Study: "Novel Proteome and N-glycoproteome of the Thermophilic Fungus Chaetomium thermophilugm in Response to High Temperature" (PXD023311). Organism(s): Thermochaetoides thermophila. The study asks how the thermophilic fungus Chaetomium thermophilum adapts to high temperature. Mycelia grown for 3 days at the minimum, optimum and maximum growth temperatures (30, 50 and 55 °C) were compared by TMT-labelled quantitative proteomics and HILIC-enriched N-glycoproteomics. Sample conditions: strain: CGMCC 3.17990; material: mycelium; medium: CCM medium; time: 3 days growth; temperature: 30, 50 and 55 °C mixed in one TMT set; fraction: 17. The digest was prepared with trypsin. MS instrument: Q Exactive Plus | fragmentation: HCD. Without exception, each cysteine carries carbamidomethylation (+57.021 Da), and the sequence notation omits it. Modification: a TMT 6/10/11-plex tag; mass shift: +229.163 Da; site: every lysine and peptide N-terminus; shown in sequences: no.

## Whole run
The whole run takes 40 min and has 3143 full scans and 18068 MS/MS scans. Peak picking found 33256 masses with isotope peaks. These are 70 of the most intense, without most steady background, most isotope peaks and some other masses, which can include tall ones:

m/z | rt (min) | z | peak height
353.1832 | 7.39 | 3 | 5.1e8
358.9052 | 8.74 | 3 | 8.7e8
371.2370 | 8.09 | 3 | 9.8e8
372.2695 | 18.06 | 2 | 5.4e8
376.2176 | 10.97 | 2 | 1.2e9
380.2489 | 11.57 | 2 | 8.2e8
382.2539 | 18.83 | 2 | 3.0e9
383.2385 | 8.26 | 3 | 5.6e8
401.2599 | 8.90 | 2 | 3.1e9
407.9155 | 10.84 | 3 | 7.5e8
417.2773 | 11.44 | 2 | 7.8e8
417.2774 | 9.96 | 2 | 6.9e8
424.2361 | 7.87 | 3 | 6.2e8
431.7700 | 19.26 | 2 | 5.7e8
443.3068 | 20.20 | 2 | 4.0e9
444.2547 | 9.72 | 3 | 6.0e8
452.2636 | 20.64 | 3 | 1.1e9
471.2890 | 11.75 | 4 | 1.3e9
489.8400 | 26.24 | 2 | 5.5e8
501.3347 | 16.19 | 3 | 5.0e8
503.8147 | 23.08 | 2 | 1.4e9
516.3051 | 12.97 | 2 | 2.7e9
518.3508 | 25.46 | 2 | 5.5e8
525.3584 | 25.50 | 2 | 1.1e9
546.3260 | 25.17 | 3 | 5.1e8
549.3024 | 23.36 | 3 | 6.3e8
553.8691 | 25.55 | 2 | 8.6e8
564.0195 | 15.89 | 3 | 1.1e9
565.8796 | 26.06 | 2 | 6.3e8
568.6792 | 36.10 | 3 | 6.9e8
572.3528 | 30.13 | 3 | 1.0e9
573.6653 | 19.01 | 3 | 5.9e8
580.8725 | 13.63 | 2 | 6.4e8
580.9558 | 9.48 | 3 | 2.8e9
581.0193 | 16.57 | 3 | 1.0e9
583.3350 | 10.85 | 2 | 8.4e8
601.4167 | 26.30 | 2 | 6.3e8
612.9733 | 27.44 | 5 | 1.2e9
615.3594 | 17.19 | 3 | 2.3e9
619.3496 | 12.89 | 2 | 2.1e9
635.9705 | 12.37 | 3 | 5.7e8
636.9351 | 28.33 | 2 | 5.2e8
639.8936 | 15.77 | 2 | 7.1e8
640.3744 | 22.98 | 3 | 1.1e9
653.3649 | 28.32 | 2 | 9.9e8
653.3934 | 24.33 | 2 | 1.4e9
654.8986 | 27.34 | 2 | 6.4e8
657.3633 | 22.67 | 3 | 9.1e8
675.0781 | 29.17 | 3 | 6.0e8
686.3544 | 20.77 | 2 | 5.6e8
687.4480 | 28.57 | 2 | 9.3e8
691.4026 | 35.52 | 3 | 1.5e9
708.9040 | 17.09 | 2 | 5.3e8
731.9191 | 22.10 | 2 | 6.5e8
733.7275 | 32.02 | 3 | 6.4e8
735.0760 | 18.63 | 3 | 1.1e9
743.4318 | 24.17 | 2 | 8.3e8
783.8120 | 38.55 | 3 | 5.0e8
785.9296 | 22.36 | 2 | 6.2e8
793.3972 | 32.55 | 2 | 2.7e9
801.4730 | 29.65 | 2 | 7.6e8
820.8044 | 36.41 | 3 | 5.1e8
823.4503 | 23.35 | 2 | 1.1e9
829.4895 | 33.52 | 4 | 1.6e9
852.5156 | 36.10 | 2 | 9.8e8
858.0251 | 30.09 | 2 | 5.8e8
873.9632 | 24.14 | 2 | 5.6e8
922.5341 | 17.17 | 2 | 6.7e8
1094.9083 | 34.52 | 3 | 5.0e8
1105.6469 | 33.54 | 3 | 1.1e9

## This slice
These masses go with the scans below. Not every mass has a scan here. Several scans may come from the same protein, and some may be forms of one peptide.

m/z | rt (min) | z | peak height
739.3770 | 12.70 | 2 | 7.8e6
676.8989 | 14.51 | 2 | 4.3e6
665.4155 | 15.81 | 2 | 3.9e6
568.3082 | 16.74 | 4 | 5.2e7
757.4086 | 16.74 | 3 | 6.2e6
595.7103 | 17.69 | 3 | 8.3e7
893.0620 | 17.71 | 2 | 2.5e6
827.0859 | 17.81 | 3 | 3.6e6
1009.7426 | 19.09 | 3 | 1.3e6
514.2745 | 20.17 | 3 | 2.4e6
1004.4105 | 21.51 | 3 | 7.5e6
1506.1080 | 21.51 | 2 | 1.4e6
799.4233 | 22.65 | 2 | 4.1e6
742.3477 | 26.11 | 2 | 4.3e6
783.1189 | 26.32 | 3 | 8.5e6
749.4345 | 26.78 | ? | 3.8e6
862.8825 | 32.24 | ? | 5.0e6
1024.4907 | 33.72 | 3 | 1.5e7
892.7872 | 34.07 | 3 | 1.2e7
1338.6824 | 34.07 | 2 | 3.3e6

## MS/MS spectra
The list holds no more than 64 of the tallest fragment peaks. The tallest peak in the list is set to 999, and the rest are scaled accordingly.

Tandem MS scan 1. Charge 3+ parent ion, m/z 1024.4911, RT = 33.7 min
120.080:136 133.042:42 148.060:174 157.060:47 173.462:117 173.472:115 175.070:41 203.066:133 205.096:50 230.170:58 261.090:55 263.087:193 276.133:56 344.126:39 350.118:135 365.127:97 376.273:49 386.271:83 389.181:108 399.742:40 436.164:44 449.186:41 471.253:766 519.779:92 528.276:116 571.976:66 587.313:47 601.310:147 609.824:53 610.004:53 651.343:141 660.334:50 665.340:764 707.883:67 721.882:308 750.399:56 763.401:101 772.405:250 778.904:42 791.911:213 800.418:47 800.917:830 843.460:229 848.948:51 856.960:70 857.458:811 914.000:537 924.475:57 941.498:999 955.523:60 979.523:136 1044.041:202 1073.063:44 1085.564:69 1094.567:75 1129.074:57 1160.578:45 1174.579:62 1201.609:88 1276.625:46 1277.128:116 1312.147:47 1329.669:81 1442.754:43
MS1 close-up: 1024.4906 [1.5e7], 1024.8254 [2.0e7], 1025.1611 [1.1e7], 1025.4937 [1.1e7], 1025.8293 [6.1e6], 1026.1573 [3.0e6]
Marked peaks: 941.498 is b7 | 800.917 is b13^2 | 857.458 is b14^2 | 471.253 is b7^2 | 665.340 is b10^2 | 914.000 is b15^2 | 721.882 is b11^2 | 772.405 is b12^2 | 791.911 is b13-H2O^2 | 1044.041 is b17^2 | 263.087 is y2 | 148.060 is y1 | 601.310 is b9^2 | 120.080 is imm. F | 979.523 is b16^2 | 350.118 is y3 | 203.066 is internal SD | 1277.128 is b21^2 isotope | 389.181 is internal PYQ | 763.401 is b12-H2O^2 | 365.127 is internal CFG | 519.779 is b8^2 | 1201.609 is b9 | 386.271 is b1 | 1329.669 is b10 | 1094.567 is b18^2 | 1085.564 is b18-H2O^2 | 1174.579 is b19^2 | 230.170 is intact tag | 924.475 is b7-NH3 | 276.133 is internal FGA | 261.090 is internal ME | 848.948 is b14-NH3^2 | 205.096 is internal FG | 660.334 is internal PYQITG | 1312.147 is b22^2 | 1276.625 is b21^2 | 436.164 is internal CFGA | 1442.754 is b11 | 133.042 is imm. C(cam) | 449.186 is y4 | 175.070 is internal SD-CO
Leading candidate: RPASNADPYQITGIIMETCFGAVSDE
Certainty: very strong
From: Glutamine synthetase (CTHT_0062540, G0SE59, Chaetomium thermophilum)

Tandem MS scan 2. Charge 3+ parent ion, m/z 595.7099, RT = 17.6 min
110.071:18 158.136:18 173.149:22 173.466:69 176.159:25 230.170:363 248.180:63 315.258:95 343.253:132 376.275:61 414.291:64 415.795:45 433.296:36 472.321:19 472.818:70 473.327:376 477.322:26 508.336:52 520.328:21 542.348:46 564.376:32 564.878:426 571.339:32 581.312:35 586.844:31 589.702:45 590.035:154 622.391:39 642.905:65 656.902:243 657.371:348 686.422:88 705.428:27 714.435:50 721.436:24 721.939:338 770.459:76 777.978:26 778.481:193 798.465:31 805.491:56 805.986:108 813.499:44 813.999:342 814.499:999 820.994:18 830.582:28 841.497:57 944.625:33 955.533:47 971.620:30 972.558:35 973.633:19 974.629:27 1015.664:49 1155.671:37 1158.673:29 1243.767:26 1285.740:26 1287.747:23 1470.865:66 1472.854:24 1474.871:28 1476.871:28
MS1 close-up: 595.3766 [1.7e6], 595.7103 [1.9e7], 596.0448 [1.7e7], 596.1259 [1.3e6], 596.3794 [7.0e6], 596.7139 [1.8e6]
Marked peaks: 564.878 is y6^2 | 473.327 is y2 | 230.170 is intact tag | 657.371 is b4 | 721.939 is y9^2 | 656.902 is b8^2 | 590.035 is p-NH3^3 | 343.253 is b1 | 315.258 is a1 | 686.422 is y8^2 | 770.459 is b5 | 472.818 is y4^2 | 414.291 is b2 | 376.275 is y1 | 841.497 is b6 | 508.336 is y5^2 | 1015.664 is y5 | 955.533 is b7 | 542.348 is b3 | 415.795 is y3^2 | 589.702 is p-H2O^3 | 813.499 is a6 | 622.391 is y7^2 | 944.625 is y4 | 830.582 is y3 | 705.428 is b9^2 | 1243.767 is y7
Leading candidate: IAQDLANKPK
Certainty: very strong
From: Ubiquitin conjugating enzyme-like protein (CTHT_0041730, G0SAC0, Chaetomium thermophilum)

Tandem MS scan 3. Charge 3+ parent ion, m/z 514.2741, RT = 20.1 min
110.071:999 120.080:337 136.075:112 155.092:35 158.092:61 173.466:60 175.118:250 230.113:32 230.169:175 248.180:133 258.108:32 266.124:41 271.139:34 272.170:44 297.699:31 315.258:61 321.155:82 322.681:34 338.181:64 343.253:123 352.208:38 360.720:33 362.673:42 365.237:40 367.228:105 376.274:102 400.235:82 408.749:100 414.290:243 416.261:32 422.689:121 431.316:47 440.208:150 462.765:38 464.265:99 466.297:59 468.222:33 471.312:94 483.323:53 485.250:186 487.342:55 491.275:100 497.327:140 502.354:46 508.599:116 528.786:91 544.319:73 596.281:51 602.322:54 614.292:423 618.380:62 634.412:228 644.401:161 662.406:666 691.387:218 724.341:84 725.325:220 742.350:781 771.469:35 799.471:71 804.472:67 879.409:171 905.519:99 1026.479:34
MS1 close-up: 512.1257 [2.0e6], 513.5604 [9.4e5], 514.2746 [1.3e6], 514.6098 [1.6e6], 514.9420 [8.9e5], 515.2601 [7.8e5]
Marked peaks: 110.071 is imm. H | 742.350 is y5 | 662.406 is b4 | 614.292 is y4 | 120.080 is imm. F | 175.118 is y1 | 414.290 is b2 | 634.412 is a4 | 725.325 is y5-NH3 | 485.250 is y3 | 230.169 is intact tag | 879.409 is y6 | 644.401 is b4-H2O | 440.208 is y6^2 | 497.327 is b3-H2O | 343.253 is b1 | 508.599 is p-NH3^3 | 136.075 is imm. Y | 464.265 is b6^2 | 528.786 is b7^2 | 724.341 is y5-H2O | 400.235 is b5^2 | 321.155 is y2-NH3 | 799.471 is b5 | 338.181 is y2 | 315.258 is a1 | 158.092 is y1-NH3 | 487.342 is a3 | 602.322 is b8^2 | 596.281 is y4-H2O | 362.673 is y5-H2O^2 | 266.124 is internal HQ | 771.469 is a5 | 1026.479 is y7 | 468.222 is y3-NH3 | 258.108 is internal QE | 230.113 is internal QE-CO
Leading candidate: IATFHQEFYR
Certainty: very strong
From: Uncharacterized protein (CTHT_0033450, G0S5S5, Chaetomium thermophilum)

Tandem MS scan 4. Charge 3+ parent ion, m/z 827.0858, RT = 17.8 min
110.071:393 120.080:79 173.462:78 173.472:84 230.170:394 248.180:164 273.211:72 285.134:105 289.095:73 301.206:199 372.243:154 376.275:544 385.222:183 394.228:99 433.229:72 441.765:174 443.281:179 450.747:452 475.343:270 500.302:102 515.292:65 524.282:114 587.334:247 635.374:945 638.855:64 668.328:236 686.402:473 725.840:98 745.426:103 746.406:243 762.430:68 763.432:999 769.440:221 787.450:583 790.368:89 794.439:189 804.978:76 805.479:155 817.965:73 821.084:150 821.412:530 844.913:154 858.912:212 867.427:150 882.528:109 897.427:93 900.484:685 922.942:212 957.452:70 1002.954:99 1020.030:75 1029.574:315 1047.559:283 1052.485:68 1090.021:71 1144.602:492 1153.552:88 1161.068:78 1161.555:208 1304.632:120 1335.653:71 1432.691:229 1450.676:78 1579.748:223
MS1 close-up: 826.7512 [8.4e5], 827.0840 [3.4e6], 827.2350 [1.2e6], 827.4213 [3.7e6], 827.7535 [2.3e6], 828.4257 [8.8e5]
Marked peaks: 763.432 is y4 | 635.374 is y3 | 900.484 is y5 | 787.450 is b7 | 376.275 is y1 | 821.412 is p-NH3^3 | 1144.602 is b10 | 686.402 is b6 | 450.747 is y5^2 | 230.170 is intact tag | 110.071 is imm. H | 1029.574 is b9 | 1047.559 is y6 | 475.343 is y2 | 587.334 is b5 | 746.406 is y4-NH3 | 668.328 is y8^2 | 1432.691 is b12 | 1579.748 is b13 | 769.440 is b7-H2O | 858.912 is b14^2 | 922.942 is b15^2 | 301.206 is b1 | 443.281 is b3 | 372.243 is b2 | 821.084 is p-H2O^3 | 1304.632 is b11 | 524.282 is y6^2 | 882.528 is b8-H2O | 285.134 is internal FH | 745.426 is y4-H2O | 500.302 is b4 | 1002.954 is b16^2 | 725.840 is y9^2 | 897.427 is y12^2 | 790.368 is y10^2 | 120.080 is imm. F | 1450.676 is y9 | 289.095 is internal CQ | 273.211 is a1 | 1335.653 is y8 | 1090.021 is y17^2 | 1052.485 is b17^2
Leading candidate: AAAGSVTLEDCQFHQCVK
Certainty: very strong
From: AP-1 complex subunit mu-1-like protein (CTHT_0050570, G0SD26, Chaetomium thermophilum)

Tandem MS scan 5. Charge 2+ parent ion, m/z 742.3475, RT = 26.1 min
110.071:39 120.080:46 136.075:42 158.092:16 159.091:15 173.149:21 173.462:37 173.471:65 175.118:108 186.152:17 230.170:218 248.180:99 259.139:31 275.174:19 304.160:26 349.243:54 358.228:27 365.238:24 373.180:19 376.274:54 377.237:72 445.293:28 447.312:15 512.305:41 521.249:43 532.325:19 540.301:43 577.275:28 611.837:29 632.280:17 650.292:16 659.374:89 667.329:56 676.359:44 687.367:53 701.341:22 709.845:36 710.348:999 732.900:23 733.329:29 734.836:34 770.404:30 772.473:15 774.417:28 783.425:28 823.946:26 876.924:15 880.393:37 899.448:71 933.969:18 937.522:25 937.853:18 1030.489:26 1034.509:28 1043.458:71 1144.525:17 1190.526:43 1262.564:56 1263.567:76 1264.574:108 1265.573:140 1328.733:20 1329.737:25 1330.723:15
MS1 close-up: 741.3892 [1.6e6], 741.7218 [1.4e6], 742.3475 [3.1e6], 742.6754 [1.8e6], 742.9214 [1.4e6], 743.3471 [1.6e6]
Marked peaks: 710.348 is p-CH4SO^2 | 230.170 is intact tag | 175.118 is y1 | 659.374 is a3 | 377.237 is b1 | 1043.458 is y8-CH4SO | 899.448 is b5-CH4SO | 349.243 is a1 | 687.367 is b3 | 120.080 is imm. F | 540.301 is b2 | 521.249 is y4 | 1190.526 is b7-H2O | 136.075 is imm. Y | 512.305 is a2 | 880.393 is y7-CH4SO | 259.139 is y2-NH3 | 770.404 is b4-CH4SO | 733.329 is y6-CH4SO | 1030.489 is b6-CH4SO | 373.180 is y3-NH3 | 632.280 is y5-H2O | 1144.525 is b7-CH4SO | 158.092 is y1-NH3 | 650.292 is y5
Leading candidate: FYFM[+15.9949]EMNTR
Certainty: very strong
From: Acetyl-CoA hydrolase (CTHT_0015140, G0S1X1, Chaetomium thermophilum)

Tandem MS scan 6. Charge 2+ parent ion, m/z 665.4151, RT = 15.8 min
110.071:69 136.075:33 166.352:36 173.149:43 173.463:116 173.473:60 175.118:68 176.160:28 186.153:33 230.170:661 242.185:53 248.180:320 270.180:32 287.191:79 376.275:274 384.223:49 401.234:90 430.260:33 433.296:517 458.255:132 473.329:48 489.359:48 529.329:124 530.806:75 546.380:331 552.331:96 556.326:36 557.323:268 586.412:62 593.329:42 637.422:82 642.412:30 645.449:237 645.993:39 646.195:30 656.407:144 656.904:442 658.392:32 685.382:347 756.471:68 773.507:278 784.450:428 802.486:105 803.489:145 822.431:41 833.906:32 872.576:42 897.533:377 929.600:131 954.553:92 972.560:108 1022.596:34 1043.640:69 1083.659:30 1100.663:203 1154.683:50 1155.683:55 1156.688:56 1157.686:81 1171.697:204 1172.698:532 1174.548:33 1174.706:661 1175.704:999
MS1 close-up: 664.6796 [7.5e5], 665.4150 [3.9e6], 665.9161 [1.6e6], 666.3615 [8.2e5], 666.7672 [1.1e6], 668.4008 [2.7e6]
Marked peaks: 230.170 is intact tag | 433.296 is y2 | 656.904 is p-NH3^2 | 784.450 is b6 | 897.533 is b7 | 685.382 is b5 | 546.380 is y3 | 773.507 is y5 | 376.275 is y1 | 557.323 is b4 | 645.449 is y4 | 656.407 is p-H2O^2 | 458.255 is b3 | 929.600 is y7 | 529.329 is a4 | 954.553 is b8 | 401.234 is b2 | 287.191 is b1 | 1043.640 is y8 | 384.223 is internal GVQV | 872.576 is y6 | 430.260 is a3 | 270.180 is internal VIG
Leading candidate: GNGVQVIGK
Certainty: very strong
From: Single-stranded DNA binding protein 12k chain-like protein (CTHT_0028860, G0S7U6, Chaetomium thermophilum)

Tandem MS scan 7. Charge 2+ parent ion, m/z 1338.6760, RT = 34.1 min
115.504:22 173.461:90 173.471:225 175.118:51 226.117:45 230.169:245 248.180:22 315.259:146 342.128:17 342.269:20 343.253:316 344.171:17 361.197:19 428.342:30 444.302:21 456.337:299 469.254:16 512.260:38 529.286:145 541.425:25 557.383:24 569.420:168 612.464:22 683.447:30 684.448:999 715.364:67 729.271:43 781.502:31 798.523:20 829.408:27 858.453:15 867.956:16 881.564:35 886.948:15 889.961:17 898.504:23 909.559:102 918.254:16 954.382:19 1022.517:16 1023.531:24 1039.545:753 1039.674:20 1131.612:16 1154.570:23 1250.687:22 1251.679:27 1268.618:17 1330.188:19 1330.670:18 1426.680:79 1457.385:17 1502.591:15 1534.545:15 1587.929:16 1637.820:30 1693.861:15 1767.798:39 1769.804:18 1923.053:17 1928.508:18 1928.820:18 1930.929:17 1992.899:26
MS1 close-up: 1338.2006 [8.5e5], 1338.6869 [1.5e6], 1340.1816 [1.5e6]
Marked peaks: 684.448 is b4 | 1039.545 is y8 | 343.253 is b1 | 456.337 is b2 | 230.169 is intact tag | 569.420 is b3 | 315.259 is a1 | 529.286 is y4 | 909.559 is b6 | 1426.680 is y12 | 715.364 is y5 | 175.118 is y1 | 226.117 is internal PQ | 1767.798 is y15 | 512.260 is y4-NH3 | 881.564 is a6 | 781.502 is b5 | 428.342 is a2 | 1637.820 is b13 | 829.408 is y6 | 1251.679 is b9 isotope | 1992.899 is y17 | 541.425 is a3 | 1154.570 is y9 | 1250.687 is b9 | 361.197 is y2 | 344.171 is y2-NH3 | 342.128 is internal PED | 1268.618 is y10 | 1022.517 is y8-NH3
Leading candidate: IILDPQPEDSANDPLNWPAWR
Certainty: very strong
From: Major facilitator superfamily (MFS) profile domain-containing protein (CTHT_0011830, G0S0Z9, Chaetomium thermophilum)

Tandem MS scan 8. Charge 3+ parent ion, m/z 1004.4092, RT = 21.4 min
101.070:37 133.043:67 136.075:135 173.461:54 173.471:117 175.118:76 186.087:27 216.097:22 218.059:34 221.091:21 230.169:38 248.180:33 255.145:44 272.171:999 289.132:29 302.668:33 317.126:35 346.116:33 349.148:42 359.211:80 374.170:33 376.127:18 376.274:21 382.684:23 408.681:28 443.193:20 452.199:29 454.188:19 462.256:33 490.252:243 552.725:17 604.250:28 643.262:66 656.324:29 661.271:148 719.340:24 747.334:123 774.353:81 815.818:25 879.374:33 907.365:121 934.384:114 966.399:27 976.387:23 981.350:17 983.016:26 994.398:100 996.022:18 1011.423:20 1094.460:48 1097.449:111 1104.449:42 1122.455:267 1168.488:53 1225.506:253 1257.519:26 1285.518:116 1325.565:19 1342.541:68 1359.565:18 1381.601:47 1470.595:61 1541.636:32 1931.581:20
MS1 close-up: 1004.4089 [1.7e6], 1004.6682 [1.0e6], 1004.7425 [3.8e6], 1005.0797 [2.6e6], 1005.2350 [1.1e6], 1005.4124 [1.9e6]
Marked peaks: 272.171 is y2 | 1122.455 is b7 | 1225.506 is y11 | 490.252 is b2 | 661.271 is y6 | 136.075 is imm. Y | 747.334 is b4 | 907.365 is b5 | 1285.518 is b8 | 934.384 is y8 | 1097.449 is y9 | 994.398 is b6 | 774.353 is y7 | 359.211 is b1 | 175.118 is y1 | 1342.541 is b9 | 133.043 is imm. C(cam) | 643.262 is y6-H2O | 1470.595 is b10 | 1168.488 is y10 | 1094.460 is a7 | 1381.601 is y13 | 255.145 is y2-NH3 | 349.148 is internal QYG | 1104.449 is b7-H2O | 230.169 is intact tag | 101.070 is imm. Q | 317.126 is internal CGV | 218.059 is internal CG | 462.256 is a2 | 879.374 is a5 | 346.116 is internal GQC | 1541.636 is y14 | 604.250 is y5 | 966.399 is a6 | 186.087 is internal GQ | 1257.519 is a8 | 719.340 is a4 | 976.387 is b6-H2O | 216.097 is internal SQ | 221.091 is internal YG | 376.127 is internal CSQ
Leading candidate: EMPCCSQYGQCGVGAYCLGGCDPR
Certainty: very strong
From: Putative cell wall protein (CTHT_0072510, G0SFX7, Chaetomium thermophilum)

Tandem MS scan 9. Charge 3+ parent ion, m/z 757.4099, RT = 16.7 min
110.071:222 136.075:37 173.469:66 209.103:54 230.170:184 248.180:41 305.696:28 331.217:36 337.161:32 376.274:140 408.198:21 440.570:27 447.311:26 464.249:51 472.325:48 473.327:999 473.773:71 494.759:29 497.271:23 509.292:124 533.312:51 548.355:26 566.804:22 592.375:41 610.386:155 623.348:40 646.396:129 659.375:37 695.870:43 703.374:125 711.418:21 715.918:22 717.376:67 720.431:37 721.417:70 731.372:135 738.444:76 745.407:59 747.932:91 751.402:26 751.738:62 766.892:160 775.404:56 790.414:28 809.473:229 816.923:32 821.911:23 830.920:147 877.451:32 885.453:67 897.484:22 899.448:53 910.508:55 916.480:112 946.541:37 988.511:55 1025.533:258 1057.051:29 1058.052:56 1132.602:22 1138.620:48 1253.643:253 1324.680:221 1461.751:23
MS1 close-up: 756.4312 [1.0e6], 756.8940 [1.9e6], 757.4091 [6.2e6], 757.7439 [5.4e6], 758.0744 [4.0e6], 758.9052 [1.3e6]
Marked peaks: 473.327 is y2 | 1025.533 is b7 | 1253.643 is b9 | 110.071 is imm. H | 1324.680 is b10 | 230.170 is intact tag | 766.892 is b12^2 | 610.386 is y3 | 830.920 is b13^2 | 376.274 is y1 | 731.372 is b11^2 | 646.396 is b4 | 509.292 is y7^2 | 738.444 is y4 | 473.773 is y6^2 | 721.417 is y4-NH3 | 751.738 is p-NH3^3 | 910.508 is b6 | 209.103 is internal AH | 899.448 is b14^2 | 533.312 is b3 | 1138.620 is b8 | 592.375 is y3-H2O | 623.348 is y9^2 | 136.075 is imm. Y | 946.541 is y6 | 720.431 is y4-H2O | 331.217 is b1 | 337.161 is internal HAQ | 305.696 is y3^2 | 751.402 is p-H2O^3 | 821.911 is b13-H2O^2 | 1461.751 is b11 | 1132.602 is y8 | 566.804 is y8^2 | 408.198 is internal AHAQ
Leading candidate: TTTLYTDIDAHAQHPK
Certainty: very strong
From: Acetyl-CoA hydrolase (CTHT_0015140, G0S1X1, Chaetomium thermophilum)

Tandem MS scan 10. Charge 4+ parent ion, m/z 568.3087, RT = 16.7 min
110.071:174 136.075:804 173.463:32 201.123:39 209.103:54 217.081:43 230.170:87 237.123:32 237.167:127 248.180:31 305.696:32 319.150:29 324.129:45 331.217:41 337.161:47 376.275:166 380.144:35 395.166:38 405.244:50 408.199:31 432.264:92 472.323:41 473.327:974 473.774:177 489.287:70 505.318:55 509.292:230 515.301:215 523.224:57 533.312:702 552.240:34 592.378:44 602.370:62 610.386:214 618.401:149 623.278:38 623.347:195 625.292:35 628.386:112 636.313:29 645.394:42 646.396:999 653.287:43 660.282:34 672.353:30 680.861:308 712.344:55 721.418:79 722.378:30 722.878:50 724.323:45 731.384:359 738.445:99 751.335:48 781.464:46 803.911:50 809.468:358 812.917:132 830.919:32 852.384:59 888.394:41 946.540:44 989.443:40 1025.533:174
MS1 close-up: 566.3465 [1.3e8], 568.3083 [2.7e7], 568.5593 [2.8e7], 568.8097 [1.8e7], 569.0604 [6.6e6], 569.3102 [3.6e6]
Same neutral mass as scan 9, in a different charge state and at about the same time. Shared peaks include scan 9's y2, y3, y3^2, y4, y6, y6^2, y7^2 and y9^2.
Marked peaks: 646.396 is b4 | 473.327 is y2 | 136.075 is imm. Y | 533.312 is b3 | 680.861 is y10^2 | 509.292 is y7^2 | 515.301 is b3-H2O | 610.386 is y3 | 623.347 is y9^2 | 473.774 is y6^2 | 110.071 is imm. H | 1025.533 is b7 | 376.275 is y1 | 618.401 is a4 | 812.917 is y12^2 | 237.167 is y2^2 | 628.386 is b4-H2O | 738.445 is y4 | 432.264 is b2 | 230.170 is intact tag | 721.418 is y4-NH3 | 505.318 is a3 | 209.103 is internal AH | 405.244 is y5^2 | 803.911 is y12-H2O^2 | 722.878 is y11-NH3^2 | 337.161 is internal HAQ | 324.129 is internal DAH | 946.540 is y6 | 592.378 is y3-H2O | 217.081 is internal TD | 331.217 is b1 | 395.166 is internal DAHA | 380.144 is internal YTD | 830.919 is b13^2 | 305.696 is y3^2 | 408.199 is internal AHAQ | 672.353 is y10-NH3^2
Leading candidate: TTTLYTDIDAHAQHPK
Certainty: very strong
From: Acetyl-CoA hydrolase (CTHT_0015140, G0S1X1, Chaetomium thermophilum)

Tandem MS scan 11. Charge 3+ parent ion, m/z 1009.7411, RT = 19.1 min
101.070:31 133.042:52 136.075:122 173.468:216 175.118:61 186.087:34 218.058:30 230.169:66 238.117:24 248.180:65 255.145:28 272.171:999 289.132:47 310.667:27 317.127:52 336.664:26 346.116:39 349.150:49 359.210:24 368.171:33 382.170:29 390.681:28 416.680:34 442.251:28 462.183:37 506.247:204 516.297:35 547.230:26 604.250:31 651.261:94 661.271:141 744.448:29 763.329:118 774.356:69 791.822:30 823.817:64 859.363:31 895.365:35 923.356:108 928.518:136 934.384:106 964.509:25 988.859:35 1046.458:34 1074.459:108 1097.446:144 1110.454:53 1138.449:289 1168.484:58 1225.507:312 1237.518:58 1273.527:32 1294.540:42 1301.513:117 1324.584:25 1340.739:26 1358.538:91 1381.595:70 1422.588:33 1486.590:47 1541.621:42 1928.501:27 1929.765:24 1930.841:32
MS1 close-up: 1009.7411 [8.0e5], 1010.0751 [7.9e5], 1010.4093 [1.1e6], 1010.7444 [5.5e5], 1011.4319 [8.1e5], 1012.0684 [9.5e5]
Compared with scan 8, this peptide measures about 16.00 Da heavier. Recurring here: scan 8's y6, y7, y8, y9, y10, y11, y13 and y14. Moved by the same mass: scan 8's b2 to 506.247, b4 to 763.329, b5 to 923.356, b7 to 1138.449, b8 to 1301.513.
Marked peaks: 272.171 is y2 | 1225.507 is y11 | 1138.449 is b7 | 506.247 is b2 | 1097.446 is y9 | 661.271 is y6 | 136.075 is imm. Y | 763.329 is b4 | 1301.513 is b8 | 1074.459 is b7-CH4SO | 923.356 is b5 | 934.384 is y8 | 1358.538 is b9 | 1381.595 is y13 | 774.356 is y7 | 230.169 is intact tag | 175.118 is y1 | 1168.484 is y10 | 1237.518 is b8-CH4SO | 1110.454 is a7 | 133.042 is imm. C(cam) | 317.127 is internal CGV | 349.150 is internal QYG | 1486.590 is b10 | 1294.540 is b9-CH4SO | 1541.621 is y14 | 346.116 is internal GQC | 895.365 is a5 | 186.087 is internal GQ | 1422.588 is b10-CH4SO | 101.070 is imm. Q | 604.250 is y5 | 859.363 is b5-CH4SO | 218.058 is internal CG | 255.145 is y2-NH3 | 442.251 is b2-CH4SO | 547.230 is y4 | 1324.584 is y12 | 359.210 is b1
Leading candidate: EM[+15.9949]PCCSQYGQCGVGAYCLGGCDPR
Certainty: very strong
From: Putative cell wall protein (CTHT_0072510, G0SFX7, Chaetomium thermophilum)

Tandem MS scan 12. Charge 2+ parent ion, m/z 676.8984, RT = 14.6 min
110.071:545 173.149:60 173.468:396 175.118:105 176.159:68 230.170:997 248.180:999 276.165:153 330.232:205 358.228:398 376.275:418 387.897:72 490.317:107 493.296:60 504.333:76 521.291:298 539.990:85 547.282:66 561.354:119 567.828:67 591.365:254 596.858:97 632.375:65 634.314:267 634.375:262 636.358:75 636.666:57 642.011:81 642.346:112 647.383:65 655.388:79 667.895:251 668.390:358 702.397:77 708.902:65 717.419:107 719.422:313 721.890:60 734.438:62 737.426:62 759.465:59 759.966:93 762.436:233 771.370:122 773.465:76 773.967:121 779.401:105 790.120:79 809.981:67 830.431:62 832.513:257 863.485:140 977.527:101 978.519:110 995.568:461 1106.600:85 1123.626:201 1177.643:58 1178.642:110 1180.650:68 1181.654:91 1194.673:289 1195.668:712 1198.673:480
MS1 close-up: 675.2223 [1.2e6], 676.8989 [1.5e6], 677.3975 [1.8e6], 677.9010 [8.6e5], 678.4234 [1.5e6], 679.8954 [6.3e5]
Marked peaks: 230.170 is intact tag | 995.568 is y6 | 376.275 is y1 | 358.228 is b1 | 668.390 is p-NH3^2 | 719.422 is y4 | 521.291 is b2 | 634.375 is b3 | 832.513 is y5 | 591.365 is y3 | 667.895 is p-H2O^2 | 762.436 is b4 | 330.232 is a1 | 863.485 is b5 | 490.317 is y2 | 977.527 is b6 | 702.397 is y4-NH3 | 734.438 is a4 | 493.296 is a2
Leading candidate: QYLQTNK
Certainty: very strong
From: alpha-1,2-Mannosidase (CTHT_0054060, G0SBM0, Chaetomium thermophilum)

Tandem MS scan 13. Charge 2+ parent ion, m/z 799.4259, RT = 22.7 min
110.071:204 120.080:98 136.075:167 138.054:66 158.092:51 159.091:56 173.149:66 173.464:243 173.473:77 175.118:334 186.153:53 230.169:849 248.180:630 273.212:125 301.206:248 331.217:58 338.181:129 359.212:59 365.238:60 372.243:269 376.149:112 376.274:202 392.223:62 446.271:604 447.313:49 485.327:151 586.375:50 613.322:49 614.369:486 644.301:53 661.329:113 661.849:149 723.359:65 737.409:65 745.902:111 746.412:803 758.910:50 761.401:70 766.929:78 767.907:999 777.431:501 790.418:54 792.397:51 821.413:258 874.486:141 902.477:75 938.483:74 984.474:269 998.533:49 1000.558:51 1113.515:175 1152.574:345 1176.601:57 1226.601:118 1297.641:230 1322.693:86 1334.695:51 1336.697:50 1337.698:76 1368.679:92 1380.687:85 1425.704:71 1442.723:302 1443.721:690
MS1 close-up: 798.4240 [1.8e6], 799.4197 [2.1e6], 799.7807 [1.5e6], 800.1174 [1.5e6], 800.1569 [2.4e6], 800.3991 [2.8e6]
Marked peaks: 230.169 is intact tag | 446.271 is y4 | 777.431 is b5 | 614.369 is b4 | 1152.574 is b8 | 175.118 is y1 | 372.243 is b2 | 984.474 is y8 | 821.413 is y7 | 301.206 is b1 | 1297.641 is y11 | 1113.515 is y9 | 136.075 is imm. Y | 485.327 is b3 | 874.486 is b6 | 273.212 is a1 | 1226.601 is y10 | 376.149 is internal PYD | 790.418 is p-H2O^2 | 158.092 is y1-NH3 | 586.375 is a4
Leading candidate: AAIEYPYDISAR
Certainty: very strong
From: O-methyltransferase-like protein (CTHT_0040000, G0S8Q8, Chaetomium thermophilum)

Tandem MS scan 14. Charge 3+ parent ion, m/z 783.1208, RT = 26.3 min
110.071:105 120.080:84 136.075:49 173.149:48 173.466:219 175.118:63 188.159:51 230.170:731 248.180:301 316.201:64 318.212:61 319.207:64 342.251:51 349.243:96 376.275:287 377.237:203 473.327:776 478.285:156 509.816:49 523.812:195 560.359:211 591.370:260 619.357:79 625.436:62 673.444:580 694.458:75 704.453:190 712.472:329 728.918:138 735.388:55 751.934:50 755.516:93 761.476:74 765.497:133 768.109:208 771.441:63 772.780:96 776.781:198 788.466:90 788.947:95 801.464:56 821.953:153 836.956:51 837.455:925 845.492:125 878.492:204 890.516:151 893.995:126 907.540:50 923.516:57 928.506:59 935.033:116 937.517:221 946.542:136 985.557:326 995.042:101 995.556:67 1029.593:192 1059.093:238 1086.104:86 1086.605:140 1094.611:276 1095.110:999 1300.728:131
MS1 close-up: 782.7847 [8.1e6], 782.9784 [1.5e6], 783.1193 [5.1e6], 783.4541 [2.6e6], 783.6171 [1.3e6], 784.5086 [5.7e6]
Marked peaks: 837.455 is b14^2 | 473.327 is y2 | 230.170 is intact tag | 673.444 is y4 | 985.557 is y17^2 | 376.275 is y1 | 591.370 is b3 | 937.517 is b16^2 | 560.359 is y3 | 878.492 is y15^2 | 377.237 is b1 | 776.781 is p-H2O^3 | 523.812 is b7^2 | 1029.593 is b7-NH3 | 704.453 is b4 | 478.285 is b2 | 821.953 is y14^2 | 890.516 is b6 | 728.918 is y12^2 | 946.542 is y7 | 1300.728 is y11 | 893.995 is b15^2 | 845.492 is y6 | 935.033 is y16^2 | 349.243 is a1 | 788.466 is y5 | 120.080 is imm. F | 761.476 is b5 | 771.441 is y5-NH3 | 928.506 is b16-H2O^2
Leading candidate: FTIIGERPSGLTGDLSPK as its M+1 isotope
Certainty: very strong
From: alpha-1,2-Mannosidase (CTHT_0054060, G0SBM0, Chaetomium thermophilum)

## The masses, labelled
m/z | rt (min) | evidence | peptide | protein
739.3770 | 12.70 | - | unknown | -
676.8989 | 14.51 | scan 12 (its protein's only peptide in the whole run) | QYLQTNK | alpha-1,2-Mannosidase (G0SBM0) (rests on one peptide)
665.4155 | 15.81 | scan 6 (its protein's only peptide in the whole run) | GNGVQVIGK | Single-stranded DNA binding protein 12k chain-like protein (G0S7U6) (rests on one peptide)
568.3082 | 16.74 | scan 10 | TTTLYTDIDAHAQHPK | Acetyl-CoA hydrolase (G0S1X1)
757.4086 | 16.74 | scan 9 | TTTLYTDIDAHAQHPK | Acetyl-CoA hydrolase (G0S1X1)
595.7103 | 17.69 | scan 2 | IAQDLANKPK | Ubiquitin conjugating enzyme-like protein (G0SAC0)
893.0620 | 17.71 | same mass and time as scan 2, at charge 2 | IAQDLANKPK | Ubiquitin conjugating enzyme-like protein (G0SAC0)
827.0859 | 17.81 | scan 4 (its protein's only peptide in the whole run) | AAAGSVTLEDCQFHQCVK | AP-1 complex subunit mu-1-like protein (G0SD26) (rests on one peptide)
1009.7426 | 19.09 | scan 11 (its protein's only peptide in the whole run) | EM[+15.9949]PCCSQYGQCGVGAYCLGGCDPR | Putative cell wall protein (G0SFX7) (rests on one peptide)
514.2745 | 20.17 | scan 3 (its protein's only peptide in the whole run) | IATFHQEFYR | Uncharacterized protein (G0S5S5) (rests on one peptide)
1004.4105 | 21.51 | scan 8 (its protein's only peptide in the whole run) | EMPCCSQYGQCGVGAYCLGGCDPR | Putative cell wall protein (G0SFX7) (rests on one peptide)
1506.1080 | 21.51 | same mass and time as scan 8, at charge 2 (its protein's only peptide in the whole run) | EMPCCSQYGQCGVGAYCLGGCDPR | Putative cell wall protein (G0SFX7) (rests on one peptide)
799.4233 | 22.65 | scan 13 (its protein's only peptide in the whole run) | AAIEYPYDISAR | O-methyltransferase-like protein (G0S8Q8) (rests on one peptide)
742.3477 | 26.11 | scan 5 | FYFM[+15.9949]EMNTR | Acetyl-CoA hydrolase (G0S1X1)
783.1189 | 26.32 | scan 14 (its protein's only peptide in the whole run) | FTIIGERPSGLTGDLSPK as its M+1 isotope | alpha-1,2-Mannosidase (G0SBM0) (rests on one peptide)
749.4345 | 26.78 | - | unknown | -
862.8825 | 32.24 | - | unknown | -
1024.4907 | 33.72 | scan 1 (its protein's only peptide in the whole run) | RPASNADPYQITGIIMETCFGAVSDE | Glutamine synthetase (G0SE59) (rests on one peptide)
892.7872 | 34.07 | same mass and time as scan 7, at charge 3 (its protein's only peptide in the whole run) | IILDPQPEDSANDPLNWPAWR | Major facilitator superfamily (MFS) profile domain-containing protein (G0S0Z9) (rests on one peptide)
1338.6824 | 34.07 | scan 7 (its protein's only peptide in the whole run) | IILDPQPEDSANDPLNWPAWR | Major facilitator superfamily (MFS) profile domain-containing protein (G0S0Z9) (rests on one peptide)

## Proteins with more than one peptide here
- Scans 5, 9 and 10: 2 peptides of Acetyl-CoA hydrolase (CTHT_0015140, G0S1X1, Chaetomium thermophilum). These scans cover residues 720-735 and 977-985 of its 1587 residues.
- Scans 12 and 14: 2 peptides of alpha-1,2-Mannosidase (CTHT_0054060, G0SBM0, Chaetomium thermophilum). These scans cover residues 502-508 and 537-554 of its 1512 residues.